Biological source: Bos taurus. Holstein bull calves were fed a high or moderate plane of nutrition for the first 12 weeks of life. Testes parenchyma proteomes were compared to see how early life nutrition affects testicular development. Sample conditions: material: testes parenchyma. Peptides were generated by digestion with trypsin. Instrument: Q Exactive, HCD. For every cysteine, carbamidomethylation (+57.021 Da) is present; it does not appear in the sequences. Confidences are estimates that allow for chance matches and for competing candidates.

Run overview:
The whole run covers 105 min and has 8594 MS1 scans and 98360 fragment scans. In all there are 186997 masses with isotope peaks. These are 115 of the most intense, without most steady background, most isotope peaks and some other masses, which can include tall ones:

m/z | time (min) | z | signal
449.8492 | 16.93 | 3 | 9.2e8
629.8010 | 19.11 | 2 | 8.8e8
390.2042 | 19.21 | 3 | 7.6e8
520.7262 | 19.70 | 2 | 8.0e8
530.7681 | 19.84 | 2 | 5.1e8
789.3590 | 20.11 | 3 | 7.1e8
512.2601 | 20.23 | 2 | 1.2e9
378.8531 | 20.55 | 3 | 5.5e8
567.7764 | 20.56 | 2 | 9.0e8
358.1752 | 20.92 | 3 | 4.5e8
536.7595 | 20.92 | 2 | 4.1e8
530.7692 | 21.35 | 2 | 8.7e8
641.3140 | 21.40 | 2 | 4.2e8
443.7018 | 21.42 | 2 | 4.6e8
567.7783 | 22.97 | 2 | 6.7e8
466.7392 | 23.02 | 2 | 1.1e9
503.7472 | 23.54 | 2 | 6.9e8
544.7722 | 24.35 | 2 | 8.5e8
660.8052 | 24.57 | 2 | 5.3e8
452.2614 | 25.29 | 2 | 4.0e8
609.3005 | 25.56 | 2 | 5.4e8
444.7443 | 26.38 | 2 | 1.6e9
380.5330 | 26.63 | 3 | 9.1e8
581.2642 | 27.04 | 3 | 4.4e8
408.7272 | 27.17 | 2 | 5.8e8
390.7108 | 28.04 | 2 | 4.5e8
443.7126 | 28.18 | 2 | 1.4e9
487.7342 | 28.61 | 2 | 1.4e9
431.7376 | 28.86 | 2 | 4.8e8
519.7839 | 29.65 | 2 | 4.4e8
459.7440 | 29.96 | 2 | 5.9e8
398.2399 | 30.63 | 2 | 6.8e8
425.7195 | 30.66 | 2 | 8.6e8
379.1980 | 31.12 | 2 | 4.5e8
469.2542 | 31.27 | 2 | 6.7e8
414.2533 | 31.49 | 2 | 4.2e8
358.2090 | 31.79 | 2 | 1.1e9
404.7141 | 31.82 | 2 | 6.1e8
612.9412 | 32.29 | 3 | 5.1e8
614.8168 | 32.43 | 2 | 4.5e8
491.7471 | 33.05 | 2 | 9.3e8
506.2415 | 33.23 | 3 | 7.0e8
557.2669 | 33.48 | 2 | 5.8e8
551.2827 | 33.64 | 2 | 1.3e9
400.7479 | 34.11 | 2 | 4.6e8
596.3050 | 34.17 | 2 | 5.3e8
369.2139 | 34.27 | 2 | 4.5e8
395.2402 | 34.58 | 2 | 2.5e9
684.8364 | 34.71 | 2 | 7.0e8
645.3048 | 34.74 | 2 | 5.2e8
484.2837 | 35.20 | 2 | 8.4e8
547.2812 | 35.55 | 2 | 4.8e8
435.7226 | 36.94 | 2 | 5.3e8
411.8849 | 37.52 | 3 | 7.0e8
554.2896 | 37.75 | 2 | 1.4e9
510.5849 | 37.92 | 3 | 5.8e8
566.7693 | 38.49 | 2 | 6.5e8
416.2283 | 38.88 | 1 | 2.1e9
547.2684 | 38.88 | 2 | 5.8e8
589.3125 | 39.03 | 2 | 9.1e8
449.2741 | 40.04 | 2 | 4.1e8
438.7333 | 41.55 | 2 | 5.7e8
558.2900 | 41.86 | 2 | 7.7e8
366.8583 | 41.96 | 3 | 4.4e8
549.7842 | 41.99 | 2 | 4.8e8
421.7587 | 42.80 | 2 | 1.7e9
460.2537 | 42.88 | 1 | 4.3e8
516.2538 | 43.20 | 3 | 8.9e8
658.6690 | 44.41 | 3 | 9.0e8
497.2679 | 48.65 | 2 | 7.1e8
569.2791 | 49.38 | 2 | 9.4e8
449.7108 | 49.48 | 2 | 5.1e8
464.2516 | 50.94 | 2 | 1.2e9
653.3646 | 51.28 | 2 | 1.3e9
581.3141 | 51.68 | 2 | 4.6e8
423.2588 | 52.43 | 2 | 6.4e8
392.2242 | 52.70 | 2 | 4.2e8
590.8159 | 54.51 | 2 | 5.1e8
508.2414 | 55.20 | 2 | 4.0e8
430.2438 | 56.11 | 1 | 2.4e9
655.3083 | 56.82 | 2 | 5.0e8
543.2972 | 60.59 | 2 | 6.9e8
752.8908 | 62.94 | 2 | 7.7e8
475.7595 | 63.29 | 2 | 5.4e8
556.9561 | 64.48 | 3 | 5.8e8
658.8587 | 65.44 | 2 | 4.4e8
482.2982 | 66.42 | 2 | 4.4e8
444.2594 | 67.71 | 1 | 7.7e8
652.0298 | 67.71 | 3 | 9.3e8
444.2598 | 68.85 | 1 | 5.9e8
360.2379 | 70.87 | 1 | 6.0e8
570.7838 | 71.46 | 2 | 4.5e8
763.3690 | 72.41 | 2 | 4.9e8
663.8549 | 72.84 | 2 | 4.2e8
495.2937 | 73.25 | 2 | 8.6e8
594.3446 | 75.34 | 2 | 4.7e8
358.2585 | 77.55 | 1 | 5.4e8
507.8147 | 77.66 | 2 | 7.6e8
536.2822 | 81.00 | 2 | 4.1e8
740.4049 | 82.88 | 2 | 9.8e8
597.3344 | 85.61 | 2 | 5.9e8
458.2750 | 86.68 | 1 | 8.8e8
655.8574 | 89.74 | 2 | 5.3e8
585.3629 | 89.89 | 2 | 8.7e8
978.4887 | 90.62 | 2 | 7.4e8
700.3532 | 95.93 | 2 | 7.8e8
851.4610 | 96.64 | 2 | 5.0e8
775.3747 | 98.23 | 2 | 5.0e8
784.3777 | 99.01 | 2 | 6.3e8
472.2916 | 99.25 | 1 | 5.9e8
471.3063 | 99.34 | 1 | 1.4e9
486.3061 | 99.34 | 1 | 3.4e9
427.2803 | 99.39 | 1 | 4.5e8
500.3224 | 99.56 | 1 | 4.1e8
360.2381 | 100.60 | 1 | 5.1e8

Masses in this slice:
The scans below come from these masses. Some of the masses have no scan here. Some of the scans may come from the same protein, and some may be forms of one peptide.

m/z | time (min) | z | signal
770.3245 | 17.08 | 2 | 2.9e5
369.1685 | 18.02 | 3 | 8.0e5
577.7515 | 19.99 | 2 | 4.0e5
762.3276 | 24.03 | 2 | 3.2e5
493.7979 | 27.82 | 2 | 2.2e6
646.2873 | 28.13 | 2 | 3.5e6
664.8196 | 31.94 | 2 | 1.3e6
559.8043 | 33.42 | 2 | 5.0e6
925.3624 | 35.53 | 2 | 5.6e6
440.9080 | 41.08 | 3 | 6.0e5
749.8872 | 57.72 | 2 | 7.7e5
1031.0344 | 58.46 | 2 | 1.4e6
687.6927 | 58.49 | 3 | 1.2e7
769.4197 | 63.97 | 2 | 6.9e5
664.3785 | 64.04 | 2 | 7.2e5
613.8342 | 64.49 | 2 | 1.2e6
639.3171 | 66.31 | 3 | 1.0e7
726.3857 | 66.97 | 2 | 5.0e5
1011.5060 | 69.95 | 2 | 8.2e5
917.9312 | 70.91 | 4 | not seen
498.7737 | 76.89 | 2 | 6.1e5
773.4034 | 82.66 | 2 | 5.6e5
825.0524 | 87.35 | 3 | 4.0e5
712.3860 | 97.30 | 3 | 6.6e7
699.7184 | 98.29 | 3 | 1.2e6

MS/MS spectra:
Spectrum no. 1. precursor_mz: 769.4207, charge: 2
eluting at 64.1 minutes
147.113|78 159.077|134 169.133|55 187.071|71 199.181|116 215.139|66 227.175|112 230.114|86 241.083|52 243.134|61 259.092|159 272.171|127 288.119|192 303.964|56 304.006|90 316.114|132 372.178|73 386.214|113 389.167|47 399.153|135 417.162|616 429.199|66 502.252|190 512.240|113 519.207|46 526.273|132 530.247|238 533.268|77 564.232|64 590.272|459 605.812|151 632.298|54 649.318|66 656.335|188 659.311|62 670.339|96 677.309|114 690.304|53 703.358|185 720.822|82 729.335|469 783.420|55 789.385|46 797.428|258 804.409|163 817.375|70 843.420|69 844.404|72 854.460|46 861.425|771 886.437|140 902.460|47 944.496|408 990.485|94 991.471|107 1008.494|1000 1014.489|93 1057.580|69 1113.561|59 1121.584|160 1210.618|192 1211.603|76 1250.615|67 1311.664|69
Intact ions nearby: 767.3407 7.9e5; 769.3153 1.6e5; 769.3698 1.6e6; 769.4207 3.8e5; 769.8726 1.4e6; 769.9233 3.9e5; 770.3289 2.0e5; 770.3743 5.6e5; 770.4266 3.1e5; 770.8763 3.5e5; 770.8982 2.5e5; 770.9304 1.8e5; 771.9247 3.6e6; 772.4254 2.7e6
Annotated peaks: {"y1": 147.113, "y8": 854.460, "y9": 1014.489, "y10": 1113.561, "y11": 1210.618, "y11^2+": 605.812, "y12": 1311.664, "y12^2+": 656.335, "b2": 227.175, "a2": 199.181}
Proposed sequence: IITPVCSSTGIVYK
Conf.: 90%
Also possible: none
From: NFX1-type zinc finger-containing protein 1 (ZNFX1, E1BN24)

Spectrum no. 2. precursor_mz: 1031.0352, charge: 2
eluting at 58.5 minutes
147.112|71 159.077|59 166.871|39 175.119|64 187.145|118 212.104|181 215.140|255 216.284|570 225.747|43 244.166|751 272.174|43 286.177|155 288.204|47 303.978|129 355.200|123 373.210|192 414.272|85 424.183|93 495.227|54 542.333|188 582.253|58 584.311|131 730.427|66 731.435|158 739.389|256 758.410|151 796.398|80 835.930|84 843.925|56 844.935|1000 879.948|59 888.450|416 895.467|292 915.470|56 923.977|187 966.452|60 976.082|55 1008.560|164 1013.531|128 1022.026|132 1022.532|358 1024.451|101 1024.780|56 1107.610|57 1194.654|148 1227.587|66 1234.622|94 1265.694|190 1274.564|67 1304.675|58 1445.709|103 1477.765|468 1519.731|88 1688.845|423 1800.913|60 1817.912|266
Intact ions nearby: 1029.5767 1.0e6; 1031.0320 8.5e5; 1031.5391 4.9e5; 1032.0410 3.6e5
Annotated peaks: {"y1": 147.112, "y2": 244.166, "y4": 414.272, "y5": 542.333, "y7": 758.410, "y8": 895.467, "y9": 1008.560, "y10": 1107.610, "y11": 1194.654, "y12": 1265.694, "y14": 1477.765, "y14^2+": 739.389, "y16": 1688.845, "y16^2+": 844.935, "y17^2+": 888.450, "y18^2+": 923.977, "b2": 215.140, "b3": 286.177, "b4": 373.210, "b6": 584.311, "b8": 796.398, "b15": 1519.731, "b18": 1817.912, "y16-18^2+": 835.930, "y17-17^2+": 879.948, "y18-17^2+": 915.470, "b4-18": 355.200, "a2": 187.145, "precursor-18^2+": 1022.026, "precursor-17^2+": 1022.532, "int(AS)": 159.077, "int(PN)": 212.104, "int(PNPD)": 424.183, "int(PNPDAS)": 582.253}
Proposed sequence: TLASPNPDASVLHTDQGLPK
Conf.: 99%
Also possible: none
From: NADH:ubiquinone oxidoreductase subunit V3 (NDUFV3, A0A3Q1N7L1)

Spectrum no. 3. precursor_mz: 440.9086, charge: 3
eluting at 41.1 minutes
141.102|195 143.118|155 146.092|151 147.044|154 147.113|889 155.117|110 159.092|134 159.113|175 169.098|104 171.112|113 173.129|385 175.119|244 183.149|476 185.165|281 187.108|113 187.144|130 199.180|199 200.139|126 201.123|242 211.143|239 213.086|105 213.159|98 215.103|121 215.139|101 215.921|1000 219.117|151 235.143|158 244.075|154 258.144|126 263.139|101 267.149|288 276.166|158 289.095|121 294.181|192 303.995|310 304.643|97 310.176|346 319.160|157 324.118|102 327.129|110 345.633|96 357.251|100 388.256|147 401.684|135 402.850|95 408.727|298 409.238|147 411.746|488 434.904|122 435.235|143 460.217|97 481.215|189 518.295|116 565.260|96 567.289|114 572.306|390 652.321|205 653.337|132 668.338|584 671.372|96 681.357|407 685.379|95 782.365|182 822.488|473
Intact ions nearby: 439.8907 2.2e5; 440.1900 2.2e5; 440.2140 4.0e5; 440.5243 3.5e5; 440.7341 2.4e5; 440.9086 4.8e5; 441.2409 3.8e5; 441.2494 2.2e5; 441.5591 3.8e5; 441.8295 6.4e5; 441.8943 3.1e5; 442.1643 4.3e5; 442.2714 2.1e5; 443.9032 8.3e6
Annotated peaks: {"y1": 147.113, "y3": 388.256, "y7": 822.488, "y7^2+": 411.746, "b2": 289.095, "y2-17": 258.144, "b7-18^2+": 401.684, "precursor-18^3+": 434.904, "precursor-17^3+": 435.235}
Proposed sequence: QCPIPSHIIQK
Conf.: 90%
Also possible: none
From: DNA polymerase iota (POLI, Q4VE16)

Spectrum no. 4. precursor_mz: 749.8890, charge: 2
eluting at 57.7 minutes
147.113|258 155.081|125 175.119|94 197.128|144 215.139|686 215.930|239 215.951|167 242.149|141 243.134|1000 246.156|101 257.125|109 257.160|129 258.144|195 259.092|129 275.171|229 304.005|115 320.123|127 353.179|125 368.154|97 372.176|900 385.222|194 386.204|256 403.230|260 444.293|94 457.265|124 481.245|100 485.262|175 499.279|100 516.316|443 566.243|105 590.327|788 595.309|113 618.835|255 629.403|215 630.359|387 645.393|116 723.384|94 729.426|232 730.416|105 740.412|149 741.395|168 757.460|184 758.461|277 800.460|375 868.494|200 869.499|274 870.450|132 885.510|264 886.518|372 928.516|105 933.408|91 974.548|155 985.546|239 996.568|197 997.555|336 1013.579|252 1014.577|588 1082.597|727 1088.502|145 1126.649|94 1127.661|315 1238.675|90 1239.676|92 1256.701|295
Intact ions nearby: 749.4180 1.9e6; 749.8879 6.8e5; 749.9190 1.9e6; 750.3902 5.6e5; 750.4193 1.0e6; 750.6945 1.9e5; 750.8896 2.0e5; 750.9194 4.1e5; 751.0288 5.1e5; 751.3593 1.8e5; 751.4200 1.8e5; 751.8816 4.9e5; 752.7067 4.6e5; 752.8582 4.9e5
Annotated peaks: {"y1": 175.119, "y2": 246.156, "y4": 444.293, "y6": 630.359, "y7": 729.426, "y8": 800.460, "y9": 928.516, "y10": 985.546, "y11": 1082.597, "y12^2+": 590.327, "y13^2+": 618.835, "b3": 320.123, "int(GQA)": 257.125}
Proposed sequence: FDGPPGQAVGEVVAR
Conf.: 99%
Also possible: none
From: Signal-induced proliferation-associated protein 1 (SIPA1, A0AAA9TDI5)
Another precursor seems to contribute: LEEIQQQILQQK (2+, m/z 749.42): y1 147.113, b2 243.134, y2 275.171, b3 372.176, y3 403.230, b4 485.262, y4 516.316, y6 757.460, y7 885.510, y8 1013.579, y9 1126.649

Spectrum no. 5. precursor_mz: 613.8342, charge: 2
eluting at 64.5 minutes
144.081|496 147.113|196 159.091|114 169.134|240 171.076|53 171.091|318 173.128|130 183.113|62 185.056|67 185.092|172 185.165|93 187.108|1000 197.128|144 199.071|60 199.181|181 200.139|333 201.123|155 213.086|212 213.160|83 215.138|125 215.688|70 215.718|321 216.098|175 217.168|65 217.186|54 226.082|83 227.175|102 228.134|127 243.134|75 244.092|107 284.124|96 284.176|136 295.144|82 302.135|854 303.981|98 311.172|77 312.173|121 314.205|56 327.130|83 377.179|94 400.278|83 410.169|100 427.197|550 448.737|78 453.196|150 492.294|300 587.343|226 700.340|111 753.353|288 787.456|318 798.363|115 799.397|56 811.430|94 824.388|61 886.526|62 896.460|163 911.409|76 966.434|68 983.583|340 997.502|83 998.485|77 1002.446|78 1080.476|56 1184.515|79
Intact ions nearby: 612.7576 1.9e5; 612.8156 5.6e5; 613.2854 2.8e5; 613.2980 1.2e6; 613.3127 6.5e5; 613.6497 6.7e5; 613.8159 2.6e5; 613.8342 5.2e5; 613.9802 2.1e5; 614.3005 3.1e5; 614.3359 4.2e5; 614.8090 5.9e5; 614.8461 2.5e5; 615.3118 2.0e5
Annotated peaks: {"y1": 147.113, "y5": 587.343, "y7": 787.456, "y8": 886.526, "y9": 983.583, "y9^2+": 492.294, "b2": 244.092, "b2-18": 226.082, "a2": 216.098}
Proposed sequence: NEPVSLPELTK
Conf.: 99%
Also possible: none
From: Gem-associated protein 5 (GEMIN5, E1BJG3)

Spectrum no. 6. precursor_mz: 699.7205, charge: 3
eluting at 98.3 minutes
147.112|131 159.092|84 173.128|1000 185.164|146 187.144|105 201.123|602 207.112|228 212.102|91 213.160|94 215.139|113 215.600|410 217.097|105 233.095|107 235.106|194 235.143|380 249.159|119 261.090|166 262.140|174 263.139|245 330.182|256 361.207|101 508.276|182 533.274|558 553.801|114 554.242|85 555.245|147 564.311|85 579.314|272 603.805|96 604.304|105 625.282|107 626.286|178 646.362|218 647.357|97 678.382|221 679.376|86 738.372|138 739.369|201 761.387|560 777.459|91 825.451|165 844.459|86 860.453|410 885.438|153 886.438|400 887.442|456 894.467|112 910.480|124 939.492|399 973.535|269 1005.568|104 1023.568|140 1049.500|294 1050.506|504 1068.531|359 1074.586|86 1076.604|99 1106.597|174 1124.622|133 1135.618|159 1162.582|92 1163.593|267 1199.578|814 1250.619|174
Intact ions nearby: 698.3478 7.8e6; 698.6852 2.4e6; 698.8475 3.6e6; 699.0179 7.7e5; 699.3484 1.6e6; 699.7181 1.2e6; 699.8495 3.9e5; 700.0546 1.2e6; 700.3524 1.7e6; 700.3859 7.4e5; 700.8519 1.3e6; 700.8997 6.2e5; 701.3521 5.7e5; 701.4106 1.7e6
Annotated peaks: {"y1": 147.112, "y5": 533.274, "y6": 646.362, "y7": 761.387, "y8": 860.453, "y9": 973.535, "y10": 1074.586, "b2": 263.139, "b8": 910.480, "b9": 1023.568, "b10": 1124.622, "b9-18": 1005.568, "b10-18": 1106.597, "b10-18^2+": 553.801, "a2": 235.143}
Proposed sequence: VYSPHVLNLTLVDLPGMTK
Conf.: 99%
Also possible: none
From: Dynamin-1 (DNM1, Q08DF4)
Another precursor seems to contribute: TVMENFVAFVDK (2+, m/z 700.35): b2 201.123, y2 262.140, y3 361.207, y4 508.276, y5 579.314, y6 678.382, y7 825.451, y8 939.492, y9 1068.531, y10 1199.578

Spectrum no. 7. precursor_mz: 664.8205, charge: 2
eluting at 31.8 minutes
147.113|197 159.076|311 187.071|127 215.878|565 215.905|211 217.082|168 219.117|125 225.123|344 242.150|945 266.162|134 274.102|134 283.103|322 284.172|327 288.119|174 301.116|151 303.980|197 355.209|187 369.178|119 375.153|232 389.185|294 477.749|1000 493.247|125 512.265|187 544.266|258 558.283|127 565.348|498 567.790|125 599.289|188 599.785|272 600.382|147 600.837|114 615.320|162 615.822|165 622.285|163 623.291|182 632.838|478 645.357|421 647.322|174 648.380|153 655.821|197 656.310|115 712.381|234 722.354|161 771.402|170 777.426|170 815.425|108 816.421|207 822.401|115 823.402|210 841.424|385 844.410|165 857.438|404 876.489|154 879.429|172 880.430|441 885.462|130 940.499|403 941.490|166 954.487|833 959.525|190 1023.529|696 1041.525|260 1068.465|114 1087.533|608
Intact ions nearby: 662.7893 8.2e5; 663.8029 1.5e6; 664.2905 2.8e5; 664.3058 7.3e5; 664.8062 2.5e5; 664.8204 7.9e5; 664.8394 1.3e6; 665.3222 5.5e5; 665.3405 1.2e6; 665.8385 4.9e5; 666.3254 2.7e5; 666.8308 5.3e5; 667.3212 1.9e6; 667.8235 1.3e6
Annotated peaks: {"y1": 147.113, "y6": 645.357, "y8": 857.438, "y9": 954.487, "y9^2+": 477.749, "y10": 1041.525, "b2": 159.076, "b3": 288.119, "b4": 375.153, "y10-18^2+": 512.265, "precursor-18^2+": 655.821, "precursor-17^2+": 656.310, "int(GES)": 274.102}
Proposed sequence: TGESPPDPINSSK
Conf.: 99%
Also possible: none
From: DNA polymerase iota (POLI, Q4VE16)
Another precursor seems to contribute: EGNFGTVEGAM(ox)AK (2+, m/z 663.80): b2 187.071, b3 301.116, y5 493.247, y6 622.285, y8 822.401, y9 879.429

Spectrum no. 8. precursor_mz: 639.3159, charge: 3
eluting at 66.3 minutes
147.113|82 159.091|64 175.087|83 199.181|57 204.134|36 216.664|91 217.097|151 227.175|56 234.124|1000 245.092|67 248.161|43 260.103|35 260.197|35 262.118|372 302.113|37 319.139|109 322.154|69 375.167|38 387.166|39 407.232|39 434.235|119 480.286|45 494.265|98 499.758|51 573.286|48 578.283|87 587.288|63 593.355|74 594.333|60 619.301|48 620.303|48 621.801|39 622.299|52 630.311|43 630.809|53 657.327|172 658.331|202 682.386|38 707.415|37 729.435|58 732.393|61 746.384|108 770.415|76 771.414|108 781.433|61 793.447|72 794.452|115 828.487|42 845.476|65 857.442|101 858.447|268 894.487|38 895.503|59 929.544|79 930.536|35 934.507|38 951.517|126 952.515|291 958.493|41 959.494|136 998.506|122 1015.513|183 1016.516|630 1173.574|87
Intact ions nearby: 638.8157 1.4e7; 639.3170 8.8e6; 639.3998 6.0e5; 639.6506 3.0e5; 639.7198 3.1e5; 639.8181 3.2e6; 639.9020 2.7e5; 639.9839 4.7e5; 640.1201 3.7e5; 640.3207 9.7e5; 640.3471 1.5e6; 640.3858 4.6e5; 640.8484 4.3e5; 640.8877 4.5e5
Annotated peaks: no ion series assigned
Proposed sequence: unknown

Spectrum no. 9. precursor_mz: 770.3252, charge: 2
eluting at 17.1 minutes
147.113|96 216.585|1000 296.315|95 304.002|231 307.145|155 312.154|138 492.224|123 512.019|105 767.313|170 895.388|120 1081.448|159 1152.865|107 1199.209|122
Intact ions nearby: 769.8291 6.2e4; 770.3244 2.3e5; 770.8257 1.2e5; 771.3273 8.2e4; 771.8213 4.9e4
Annotated peaks: {"y1": 147.113, "y2": 307.145, "y4": 492.224, "y6": 767.313, "y7": 895.388, "y9": 1081.448, "b3-18": 312.154}
Proposed sequence: LSEEGEQM(ox)QNACK
Conf.: 99%
Also possible: none
From: Gem-associated protein 5 (GEMIN5, E1BJG3)

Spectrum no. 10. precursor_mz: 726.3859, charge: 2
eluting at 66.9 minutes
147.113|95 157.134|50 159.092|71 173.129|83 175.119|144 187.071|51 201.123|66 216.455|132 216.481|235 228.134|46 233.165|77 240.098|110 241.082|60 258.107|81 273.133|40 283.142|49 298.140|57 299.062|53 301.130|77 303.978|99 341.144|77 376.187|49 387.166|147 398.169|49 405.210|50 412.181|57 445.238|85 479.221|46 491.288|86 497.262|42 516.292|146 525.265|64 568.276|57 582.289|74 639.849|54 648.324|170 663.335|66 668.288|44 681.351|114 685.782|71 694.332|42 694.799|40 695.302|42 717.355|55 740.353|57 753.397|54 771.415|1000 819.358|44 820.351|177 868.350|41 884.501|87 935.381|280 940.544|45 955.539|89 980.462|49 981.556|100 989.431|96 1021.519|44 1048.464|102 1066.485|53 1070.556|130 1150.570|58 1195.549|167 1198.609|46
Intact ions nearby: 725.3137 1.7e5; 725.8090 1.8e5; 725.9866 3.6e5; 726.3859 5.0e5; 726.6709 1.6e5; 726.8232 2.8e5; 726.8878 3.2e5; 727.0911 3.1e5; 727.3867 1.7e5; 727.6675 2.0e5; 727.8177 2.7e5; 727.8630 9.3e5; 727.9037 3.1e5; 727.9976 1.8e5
Annotated peaks: {"y1": 175.119, "y4": 516.292, "y7": 771.415, "y8": 884.501, "y9": 955.539, "y10": 1070.556, "y12": 1198.609, "b7": 568.276, "b8": 681.351, "y7-18": 753.397, "b6-18": 479.221, "b8-18": 663.335, "int(ADA)": 258.107, "int(GPGA)": 283.142, "int(PGAD)": 341.144, "int(PGADA)": 412.181, "int(PGADAI)": 525.265}
Proposed sequence: VGPGADAIPGTPPFR
Conf.: 99%
Also possible: none
From: Gem-associated protein 5 (GEMIN5, E1BJG3)

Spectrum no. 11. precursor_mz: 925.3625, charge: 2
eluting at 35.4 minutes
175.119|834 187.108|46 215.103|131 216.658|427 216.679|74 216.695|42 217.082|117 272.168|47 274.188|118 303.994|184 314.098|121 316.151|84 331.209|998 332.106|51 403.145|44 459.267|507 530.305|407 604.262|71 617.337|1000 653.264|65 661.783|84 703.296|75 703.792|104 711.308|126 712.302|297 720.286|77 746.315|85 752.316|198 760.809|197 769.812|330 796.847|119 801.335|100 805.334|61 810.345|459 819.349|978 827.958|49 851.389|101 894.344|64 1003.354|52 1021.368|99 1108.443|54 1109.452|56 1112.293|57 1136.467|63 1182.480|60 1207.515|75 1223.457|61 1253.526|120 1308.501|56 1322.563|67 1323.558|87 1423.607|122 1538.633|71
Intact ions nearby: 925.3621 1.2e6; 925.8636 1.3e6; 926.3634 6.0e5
Annotated peaks: no ion series assigned
Proposed sequence: no reliable match

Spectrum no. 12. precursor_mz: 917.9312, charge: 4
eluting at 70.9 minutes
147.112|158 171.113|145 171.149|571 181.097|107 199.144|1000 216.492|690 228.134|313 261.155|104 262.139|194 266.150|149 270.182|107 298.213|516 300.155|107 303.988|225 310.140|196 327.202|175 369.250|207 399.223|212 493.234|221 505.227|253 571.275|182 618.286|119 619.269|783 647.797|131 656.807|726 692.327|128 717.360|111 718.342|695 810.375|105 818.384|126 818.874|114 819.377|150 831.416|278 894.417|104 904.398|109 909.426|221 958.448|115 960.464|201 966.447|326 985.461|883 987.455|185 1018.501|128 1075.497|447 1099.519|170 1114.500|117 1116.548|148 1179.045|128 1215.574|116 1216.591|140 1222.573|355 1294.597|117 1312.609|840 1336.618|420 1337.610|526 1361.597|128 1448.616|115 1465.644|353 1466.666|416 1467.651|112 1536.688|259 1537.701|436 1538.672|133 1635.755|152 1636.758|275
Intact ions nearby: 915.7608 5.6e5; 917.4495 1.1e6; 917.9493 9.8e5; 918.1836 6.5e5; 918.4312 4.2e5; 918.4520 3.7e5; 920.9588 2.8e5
Annotated peaks: {"y1": 147.112, "y8": 985.461, "y8^2+": 493.234, "y9": 1114.500, "y10": 1215.574, "y11": 1312.609, "y11^2+": 656.807, "y12^2+": 692.327, "b3": 228.134, "b4": 327.202, "b6": 571.275, "b15": 1466.666, "b19^2+": 966.447, "b24^2+": 1179.045, "y11-18": 1294.597, "y11-18^2+": 647.797, "b22-17^2+": 1099.519, "int(GIV)": 270.182, "int(GIVE)": 399.223}
Proposed sequence: GGIVEDPAAQVEGQDHAQEPVSAAPTEPFDNTTYK
Conf.: 90%
Also possible: none
From: NADH:ubiquinone oxidoreductase subunit V3 (NDUFV3, A0A3Q1N7L1)

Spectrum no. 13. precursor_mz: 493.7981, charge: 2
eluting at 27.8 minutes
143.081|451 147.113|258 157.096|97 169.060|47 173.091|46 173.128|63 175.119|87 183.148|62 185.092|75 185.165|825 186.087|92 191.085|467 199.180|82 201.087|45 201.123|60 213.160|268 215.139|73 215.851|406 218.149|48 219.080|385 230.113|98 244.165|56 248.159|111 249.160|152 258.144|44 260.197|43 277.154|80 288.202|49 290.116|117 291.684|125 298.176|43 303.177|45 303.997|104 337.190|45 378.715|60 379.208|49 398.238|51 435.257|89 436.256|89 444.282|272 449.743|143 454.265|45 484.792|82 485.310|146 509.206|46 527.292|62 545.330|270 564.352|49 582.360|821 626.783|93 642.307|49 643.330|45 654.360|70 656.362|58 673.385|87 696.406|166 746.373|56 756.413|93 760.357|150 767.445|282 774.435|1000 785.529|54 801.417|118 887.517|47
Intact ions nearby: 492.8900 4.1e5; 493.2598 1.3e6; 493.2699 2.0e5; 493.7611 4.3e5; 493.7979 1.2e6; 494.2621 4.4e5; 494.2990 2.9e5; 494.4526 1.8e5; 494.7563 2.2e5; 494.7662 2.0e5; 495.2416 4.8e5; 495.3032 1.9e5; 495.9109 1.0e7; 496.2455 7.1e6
Annotated peaks: {"y1": 147.113, "y2": 248.159, "y4": 444.282, "y5": 545.330, "y6": 673.385, "y7": 774.435, "y8": 887.517, "b2": 213.160, "y6-17": 656.362, "y7-18^2+": 378.715, "y7-17^2+": 379.208, "y8-18^2+": 435.257, "a2": 185.165, "precursor-18^2+": 484.792, "int(TPV)": 298.176}
Proposed sequence: VITQTPVTK
Conf.: 99%
Also possible: none
From: Gem-associated protein 5 (GEMIN5, E1BJG3)
Another precursor seems to contribute: SMANPPAAVK (2+, m/z 493.26): b2 219.080, b3 290.116, y5 485.310, y6 582.360, y7 696.406, y8 767.445

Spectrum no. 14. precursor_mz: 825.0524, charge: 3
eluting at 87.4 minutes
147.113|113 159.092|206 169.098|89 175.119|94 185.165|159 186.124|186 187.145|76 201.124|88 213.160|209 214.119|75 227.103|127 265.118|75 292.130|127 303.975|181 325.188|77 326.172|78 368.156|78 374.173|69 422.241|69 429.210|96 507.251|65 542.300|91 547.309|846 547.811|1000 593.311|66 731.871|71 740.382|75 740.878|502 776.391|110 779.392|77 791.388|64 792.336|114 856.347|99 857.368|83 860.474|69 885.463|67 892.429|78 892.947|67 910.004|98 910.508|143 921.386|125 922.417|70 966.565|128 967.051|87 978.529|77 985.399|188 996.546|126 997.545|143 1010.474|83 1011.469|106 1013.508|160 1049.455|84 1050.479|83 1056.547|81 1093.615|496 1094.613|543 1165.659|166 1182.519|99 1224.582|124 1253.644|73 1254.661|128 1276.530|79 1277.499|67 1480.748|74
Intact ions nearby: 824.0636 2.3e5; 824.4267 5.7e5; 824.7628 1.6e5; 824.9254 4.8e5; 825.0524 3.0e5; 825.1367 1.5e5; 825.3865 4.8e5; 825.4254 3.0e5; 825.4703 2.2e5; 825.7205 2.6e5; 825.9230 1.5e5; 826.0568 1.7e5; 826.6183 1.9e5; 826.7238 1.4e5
Annotated peaks: {"y1": 175.119, "y7": 856.347, "y8": 985.399, "y10": 1276.530, "b2": 213.160, "b9": 1013.508, "y8-64": 921.386, "y9-64": 1049.455, "a2": 185.165}
Proposed sequence: LVVTQEDVELAYQEAM(ox)M(ox)NMAR
Conf.: 40%
Also possible: LVVTQEDVELAYQEAM(ox)MNM(ox)AR (25%); LVVTQEDVELAYQEAMM(ox)NM(ox)AR (25%)
From: Selenide, water dikinase 1 (SEPHS1, Q0VC82)

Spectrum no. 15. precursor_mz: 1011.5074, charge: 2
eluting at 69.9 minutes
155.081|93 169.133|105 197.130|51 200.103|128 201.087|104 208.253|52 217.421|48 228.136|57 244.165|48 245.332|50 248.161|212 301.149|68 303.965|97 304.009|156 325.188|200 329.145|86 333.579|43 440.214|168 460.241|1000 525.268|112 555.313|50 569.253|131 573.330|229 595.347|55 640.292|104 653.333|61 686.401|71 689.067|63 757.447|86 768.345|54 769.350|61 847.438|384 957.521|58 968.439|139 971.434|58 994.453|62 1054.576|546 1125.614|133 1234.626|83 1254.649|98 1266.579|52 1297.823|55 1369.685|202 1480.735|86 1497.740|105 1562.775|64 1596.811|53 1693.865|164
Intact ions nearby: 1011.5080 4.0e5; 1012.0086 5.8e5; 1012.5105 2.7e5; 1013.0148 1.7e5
Annotated peaks: {"y2": 248.161, "y4": 460.241, "y5": 573.330, "y6": 686.401, "y7": 757.447, "y9": 957.521, "y10": 1054.576, "y11": 1125.614, "y12": 1254.649, "y13": 1369.685, "y14": 1497.740, "y15": 1596.811, "y16": 1693.865, "y16^2+": 847.438, "b3": 200.103, "b4": 329.145, "b6": 525.268, "b7": 653.333, "b8": 768.345, "b10": 968.439, "b16": 1562.775, "y5-18": 555.313, "y14-17": 1480.735, "a4": 301.149, "int(PV-28)": 169.133, "int(PV)": 197.130, "int(AE)": 201.087, "int(VQ)": 228.136, "int(PVQ)": 325.188, "int(PVQD)": 440.214, "int(PVQDE)": 569.253, "int(PAEALL)": 595.347, "int(PVQDEA)": 640.292}
Proposed sequence: GAAEPVQDEAPAEALLPDTK
Conf.: 99%
Also possible: none
From: Signal-induced proliferation-associated protein 1 (SIPA1, A0AAA9TDI5)

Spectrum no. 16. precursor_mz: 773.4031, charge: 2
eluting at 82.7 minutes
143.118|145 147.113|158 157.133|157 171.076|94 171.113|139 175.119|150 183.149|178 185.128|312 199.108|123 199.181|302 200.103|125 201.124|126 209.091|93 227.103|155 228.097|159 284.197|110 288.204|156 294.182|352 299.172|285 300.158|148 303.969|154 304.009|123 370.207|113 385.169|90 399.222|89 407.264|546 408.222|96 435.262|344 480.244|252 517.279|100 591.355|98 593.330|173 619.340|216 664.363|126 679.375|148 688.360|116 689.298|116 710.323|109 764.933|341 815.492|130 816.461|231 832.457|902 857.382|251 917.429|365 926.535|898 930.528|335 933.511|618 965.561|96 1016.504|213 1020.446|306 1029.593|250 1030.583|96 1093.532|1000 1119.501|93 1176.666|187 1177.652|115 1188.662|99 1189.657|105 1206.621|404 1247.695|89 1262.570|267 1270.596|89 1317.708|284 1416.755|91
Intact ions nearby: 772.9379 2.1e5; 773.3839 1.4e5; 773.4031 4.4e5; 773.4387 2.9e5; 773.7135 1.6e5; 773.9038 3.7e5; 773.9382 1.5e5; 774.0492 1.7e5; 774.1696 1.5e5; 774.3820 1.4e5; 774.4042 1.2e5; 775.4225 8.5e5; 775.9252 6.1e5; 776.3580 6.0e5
Annotated peaks: {"y1": 147.113, "y4": 480.244, "y5": 593.330, "y6": 664.363, "y8": 832.457, "y9": 933.511, "y10": 1093.532, "y11": 1206.621, "y13": 1416.755, "b2": 227.103, "y8-17^2+": 408.222, "b2-18": 209.091, "b4-18": 435.262, "a2": 199.108}
Proposed sequence: EPIICTPAALGFEK
Conf.: 98%
Also possible: none
From: Gem-associated protein 5 (GEMIN5, E1BJG3)
Another precursor seems to contribute: AVQAFVDGSAIQVLK (2+, m/z 773.44): b2 171.113, b3 299.172, b4 370.207, b5 517.279, y9 930.528, y10 1029.593, y11 1176.666, y12 1247.695

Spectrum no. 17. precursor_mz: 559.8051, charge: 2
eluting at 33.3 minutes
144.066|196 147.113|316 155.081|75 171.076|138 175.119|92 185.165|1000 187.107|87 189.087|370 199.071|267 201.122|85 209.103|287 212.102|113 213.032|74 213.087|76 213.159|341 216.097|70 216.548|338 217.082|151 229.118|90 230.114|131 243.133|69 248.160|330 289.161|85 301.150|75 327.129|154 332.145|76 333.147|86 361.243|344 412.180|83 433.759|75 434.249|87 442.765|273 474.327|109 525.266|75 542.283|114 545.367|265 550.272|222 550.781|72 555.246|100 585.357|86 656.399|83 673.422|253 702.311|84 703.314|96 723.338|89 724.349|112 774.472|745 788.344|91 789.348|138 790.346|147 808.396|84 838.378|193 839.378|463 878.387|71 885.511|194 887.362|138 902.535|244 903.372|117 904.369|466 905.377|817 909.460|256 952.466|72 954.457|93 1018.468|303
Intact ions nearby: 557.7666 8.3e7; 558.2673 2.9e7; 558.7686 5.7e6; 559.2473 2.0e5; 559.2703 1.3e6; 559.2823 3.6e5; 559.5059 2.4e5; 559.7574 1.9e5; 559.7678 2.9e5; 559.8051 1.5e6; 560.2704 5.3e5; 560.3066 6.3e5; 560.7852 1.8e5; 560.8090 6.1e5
Annotated peaks: {"y1": 147.113, "y2": 248.160, "y3": 361.243, "y4": 474.327, "y5": 545.367, "y6": 673.422, "y7": 774.472, "y8": 902.535, "b2": 217.082, "y6-17": 656.399, "y8-17": 885.511, "y8-18^2+": 442.765, "b2-18": 199.071, "b3-18": 327.129, "a2": 189.087, "int(TQA)": 301.150}
Proposed sequence: DTQTQAILTK
Conf.: 99%
Also possible: none
From: COP9 signalosome complex subunit 1 (GPS1, A0AAA9S1F3)

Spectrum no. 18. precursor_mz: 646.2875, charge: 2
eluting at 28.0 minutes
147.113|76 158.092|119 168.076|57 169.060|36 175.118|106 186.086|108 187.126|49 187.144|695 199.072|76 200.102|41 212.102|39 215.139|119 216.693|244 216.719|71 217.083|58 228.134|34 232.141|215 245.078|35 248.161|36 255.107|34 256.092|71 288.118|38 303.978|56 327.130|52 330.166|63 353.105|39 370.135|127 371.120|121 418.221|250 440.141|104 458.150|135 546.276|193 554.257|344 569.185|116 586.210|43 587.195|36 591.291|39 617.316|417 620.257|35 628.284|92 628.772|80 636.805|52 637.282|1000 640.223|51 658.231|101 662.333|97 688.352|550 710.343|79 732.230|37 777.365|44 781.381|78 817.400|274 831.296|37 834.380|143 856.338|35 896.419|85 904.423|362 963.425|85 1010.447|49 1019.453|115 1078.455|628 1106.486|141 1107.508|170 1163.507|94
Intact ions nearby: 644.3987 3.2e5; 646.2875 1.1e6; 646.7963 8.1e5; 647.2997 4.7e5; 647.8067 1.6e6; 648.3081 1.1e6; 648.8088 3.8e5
Annotated peaks: {"y1": 175.118, "y2": 232.141, "y3": 418.221, "y4": 546.276, "y5": 617.316, "y6": 688.352, "y7": 817.400, "y8": 904.423, "y9": 1019.453, "y10": 1106.486, "y11": 1163.507, "b2": 186.086, "b2-18": 168.076, "b2-17": 169.060, "b3-18": 255.107, "b3-17": 256.092, "b4-18": 370.135, "b4-17": 371.120, "b5-17": 458.150, "b6-18": 586.210, "b6-17": 587.195, "b7-17": 658.231, "b9-18": 856.338, "a2": 158.092, "precursor-18^2+": 637.282, "int(SE-18)": 199.072, "int(AQ)": 200.102, "int(SE)": 217.083, "int(SEA)": 288.118}
Proposed sequence: QGSDSEAAQWGR
Conf.: 99%
Also possible: none
From: NADH:ubiquinone oxidoreductase subunit V3 (NDUFV3, A0A3Q1N7L1)

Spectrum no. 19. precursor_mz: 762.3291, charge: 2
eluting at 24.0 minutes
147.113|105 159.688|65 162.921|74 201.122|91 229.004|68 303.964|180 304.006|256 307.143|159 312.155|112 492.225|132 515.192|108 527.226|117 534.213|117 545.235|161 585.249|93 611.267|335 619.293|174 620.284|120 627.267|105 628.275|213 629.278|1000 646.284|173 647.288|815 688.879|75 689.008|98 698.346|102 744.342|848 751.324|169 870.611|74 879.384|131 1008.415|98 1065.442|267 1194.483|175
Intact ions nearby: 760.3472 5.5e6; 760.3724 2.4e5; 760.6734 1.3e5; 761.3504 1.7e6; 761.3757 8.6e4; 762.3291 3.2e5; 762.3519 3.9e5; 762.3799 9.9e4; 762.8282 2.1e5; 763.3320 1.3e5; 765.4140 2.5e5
Relative to scan 9, the neutral mass is about 15.99 Da lighter. Recurring here: that scan's y1, y2 and y4. Moved by the same mass: scan 9's y6 to 751.324, y7 to 879.384, y9 to 1065.442.
Annotated peaks: {"y1": 147.113, "y2": 307.143, "y4": 492.225, "y5": 620.284, "y6": 751.324, "y7": 879.384, "y8": 1008.415, "y9": 1065.442, "y10": 1194.483, "b2": 201.122, "b3-18": 312.155, "b6-18": 627.267}
Proposed sequence: LSEEGEQMQNACK
Conf.: 99%
Also possible: none
From: Gem-associated protein 5 (GEMIN5, E1BJG3)

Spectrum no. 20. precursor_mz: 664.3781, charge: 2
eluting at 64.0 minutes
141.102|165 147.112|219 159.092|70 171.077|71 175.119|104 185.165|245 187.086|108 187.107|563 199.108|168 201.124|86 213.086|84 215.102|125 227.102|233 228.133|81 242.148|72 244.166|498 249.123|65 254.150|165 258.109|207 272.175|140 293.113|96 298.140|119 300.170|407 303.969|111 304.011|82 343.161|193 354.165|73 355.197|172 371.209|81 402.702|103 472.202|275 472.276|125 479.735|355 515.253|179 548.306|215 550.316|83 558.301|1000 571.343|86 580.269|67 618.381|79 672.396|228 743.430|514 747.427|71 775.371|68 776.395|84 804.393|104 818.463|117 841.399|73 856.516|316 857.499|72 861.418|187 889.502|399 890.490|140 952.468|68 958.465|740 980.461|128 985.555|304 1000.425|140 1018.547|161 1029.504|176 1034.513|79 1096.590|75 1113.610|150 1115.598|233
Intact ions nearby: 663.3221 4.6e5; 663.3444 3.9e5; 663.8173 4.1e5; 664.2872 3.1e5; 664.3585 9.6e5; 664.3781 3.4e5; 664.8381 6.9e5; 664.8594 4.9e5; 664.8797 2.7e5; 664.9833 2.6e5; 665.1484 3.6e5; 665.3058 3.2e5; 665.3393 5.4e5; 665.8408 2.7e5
Annotated peaks: {"y1": 147.112, "y6": 618.381, "y7": 747.427, "y8": 818.463, "y9": 889.502, "y10": 1018.547, "y11": 1115.598, "y11^2+": 558.301, "a2": 185.165, "int(PEA)": 298.140}
Proposed sequence: LVPEAAEITASVK
Conf.: 99%
Also possible: none
From: RUN and FYVE domain containing 3 (RUFY3, A0AAA9SSG8)
Another precursor seems to contribute: DVQEIATVVEPK (2+, m/z 664.36): b2 215.102, y2 244.166, b3 343.161, b4 472.202, y4 472.276, y5 571.343, y6 672.396, y7 743.430, y8 856.516, y9 985.555, y10 1113.610

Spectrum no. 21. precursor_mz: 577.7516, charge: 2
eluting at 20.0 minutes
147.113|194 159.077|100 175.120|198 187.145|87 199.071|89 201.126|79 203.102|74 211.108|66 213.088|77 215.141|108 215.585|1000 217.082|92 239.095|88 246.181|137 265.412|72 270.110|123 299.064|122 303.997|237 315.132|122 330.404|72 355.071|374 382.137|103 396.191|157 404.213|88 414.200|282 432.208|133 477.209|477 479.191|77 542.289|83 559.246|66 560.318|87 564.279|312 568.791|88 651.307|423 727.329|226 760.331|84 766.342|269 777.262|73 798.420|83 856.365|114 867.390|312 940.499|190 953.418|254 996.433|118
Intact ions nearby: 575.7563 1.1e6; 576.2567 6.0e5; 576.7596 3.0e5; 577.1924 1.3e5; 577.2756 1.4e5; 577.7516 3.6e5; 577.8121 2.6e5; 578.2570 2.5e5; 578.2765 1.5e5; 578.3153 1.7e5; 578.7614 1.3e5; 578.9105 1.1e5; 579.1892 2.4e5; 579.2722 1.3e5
Annotated peaks: {"y1": 175.120, "y4": 564.279, "y5": 651.307, "y6": 766.342, "y7": 867.390, "y8": 996.433, "b2": 159.077, "b3-18": 270.110}
Proposed sequence: ASETDSPYER
Conf.: 99%
Also possible: none
From: Oxysterol-binding protein (OSBPL6, A0A3Q1LQK8)

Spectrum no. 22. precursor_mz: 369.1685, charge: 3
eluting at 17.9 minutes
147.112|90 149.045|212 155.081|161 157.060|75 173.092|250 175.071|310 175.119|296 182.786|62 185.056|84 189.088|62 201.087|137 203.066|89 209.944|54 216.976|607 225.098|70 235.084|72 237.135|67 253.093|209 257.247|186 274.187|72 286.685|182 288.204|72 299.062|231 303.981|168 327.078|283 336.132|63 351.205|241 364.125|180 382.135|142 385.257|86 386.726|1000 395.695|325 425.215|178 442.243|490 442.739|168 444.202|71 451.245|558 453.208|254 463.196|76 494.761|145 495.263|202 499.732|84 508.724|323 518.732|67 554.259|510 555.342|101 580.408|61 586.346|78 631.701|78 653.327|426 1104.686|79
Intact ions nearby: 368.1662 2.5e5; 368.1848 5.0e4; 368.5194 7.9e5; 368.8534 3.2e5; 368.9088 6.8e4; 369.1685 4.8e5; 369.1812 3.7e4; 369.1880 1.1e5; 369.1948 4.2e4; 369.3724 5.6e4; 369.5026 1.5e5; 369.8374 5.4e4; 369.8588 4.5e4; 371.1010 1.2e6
Annotated peaks: {"y1": 175.119, "y3": 425.215, "y4": 554.259, "y5": 653.327, "y6^2+": 395.695, "y7^2+": 453.208, "b2": 201.087, "y7-18^2+": 444.202, "y8-18^2+": 508.724, "a2": 173.092, "int(EDH-18)": 364.125, "int(EDH)": 382.135}
Proposed sequence: AEDHVESYR
Conf.: 99%
Also possible: none
From: NFX1-type zinc finger-containing protein 1 (ZNFX1, E1BN24)

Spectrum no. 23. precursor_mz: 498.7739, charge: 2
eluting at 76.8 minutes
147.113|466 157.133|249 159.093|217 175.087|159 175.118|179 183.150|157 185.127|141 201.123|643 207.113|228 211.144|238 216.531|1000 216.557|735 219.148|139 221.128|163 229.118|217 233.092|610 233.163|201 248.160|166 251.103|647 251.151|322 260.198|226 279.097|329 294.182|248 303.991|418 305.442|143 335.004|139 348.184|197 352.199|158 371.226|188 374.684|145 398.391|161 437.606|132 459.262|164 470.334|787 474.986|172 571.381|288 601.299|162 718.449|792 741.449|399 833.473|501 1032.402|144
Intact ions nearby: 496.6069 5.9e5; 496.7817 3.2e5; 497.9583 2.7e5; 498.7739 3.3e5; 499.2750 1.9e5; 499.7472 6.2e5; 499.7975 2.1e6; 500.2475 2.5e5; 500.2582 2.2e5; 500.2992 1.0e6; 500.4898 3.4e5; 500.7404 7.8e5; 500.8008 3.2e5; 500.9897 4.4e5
Annotated peaks: {"y1": 147.113, "y2": 260.198, "y4": 470.334, "y5": 571.381, "y6": 718.449, "y7": 833.473, "b2": 279.097, "a2": 251.103, "int(FTPL)": 459.262}
Proposed sequence: YDFTPLIK
Conf.: 99%
Also possible: none
From: NFX1-type zinc finger-containing protein 1 (ZNFX1, E1BN24)

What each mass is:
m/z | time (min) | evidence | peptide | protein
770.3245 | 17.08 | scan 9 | LSEEGEQM(ox)QNACK | GEMIN5
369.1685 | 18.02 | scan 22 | AEDHVESYR | ZNFX1
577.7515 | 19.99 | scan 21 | ASETDSPYER | OSBPL6
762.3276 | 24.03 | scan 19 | LSEEGEQMQNACK | GEMIN5
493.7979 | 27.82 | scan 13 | VITQTPVTK | GEMIN5
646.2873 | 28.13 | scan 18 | QGSDSEAAQWGR | NDUFV3
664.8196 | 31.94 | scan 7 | TGESPPDPINSSK | POLI
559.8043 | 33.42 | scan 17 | DTQTQAILTK | GPS1
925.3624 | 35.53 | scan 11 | unknown | -
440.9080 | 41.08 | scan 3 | QCPIPSHIIQK | POLI
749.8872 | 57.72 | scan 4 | FDGPPGQAVGEVVAR | SIPA1
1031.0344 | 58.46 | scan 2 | TLASPNPDASVLHTDQGLPK | NDUFV3
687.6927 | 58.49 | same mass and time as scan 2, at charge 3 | TLASPNPDASVLHTDQGLPK | NDUFV3
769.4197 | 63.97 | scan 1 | IITPVCSSTGIVYK | ZNFX1
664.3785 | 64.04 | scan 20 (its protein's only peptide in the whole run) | LVPEAAEITASVK | RUFY3 (rests on one peptide)
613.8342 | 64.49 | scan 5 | NEPVSLPELTK | GEMIN5
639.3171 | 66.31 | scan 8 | unknown | -
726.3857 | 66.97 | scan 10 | VGPGADAIPGTPPFR | GEMIN5
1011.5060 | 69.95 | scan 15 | GAAEPVQDEAPAEALLPDTK | SIPA1
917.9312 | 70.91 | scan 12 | GGIVEDPAAQVEGQDHAQEPVSAAPTEPFDNTTYK | NDUFV3
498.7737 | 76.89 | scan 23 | YDFTPLIK | ZNFX1
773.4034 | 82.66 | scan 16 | EPIICTPAALGFEK | GEMIN5
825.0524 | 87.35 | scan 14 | LVVTQEDVELAYQEAM(ox)M(ox)NMAR (site uncertain) | SEPHS1
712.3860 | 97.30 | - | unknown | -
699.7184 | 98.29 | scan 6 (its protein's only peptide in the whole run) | VYSPHVLNLTLVDLPGMTK | DNM1 (rests on one peptide)

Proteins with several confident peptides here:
- Scans 1, 22 and 23: 3 peptides of NFX1-type zinc finger-containing protein 1 (ZNFX1, E1BN24). These scans cover residues 327-335, 417-430 and 556-563 of its 1918 residues.
- Scans 2, 12 and 18: 3 peptides of NADH:ubiquinone oxidoreductase subunit V3 (NDUFV3, A0A3Q1N7L1). These scans cover residues 132-151, 172-183 and 442-476 of its 512 residues.
- Scans 3 and 7: 2 peptides of DNA polymerase iota (POLI, Q4VE16). These scans cover residues 396-406 and 509-521 of its 747 residues.
- Scans 4 and 15: 2 peptides of Signal-induced proliferation-associated protein 1 (SIPA1, A0AAA9TDI5). These scans cover residues 701-715 and 826-845 of its 1082 residues.
- Scans 5, 9, 10, 13, 16 and 19: 5 peptides of Gem-associated protein 5 (GEMIN5, E1BJG3). These scans cover residues 41-55, 230-238, 801-814, 1347-1359 and 1427-1437 of its 1509 residues.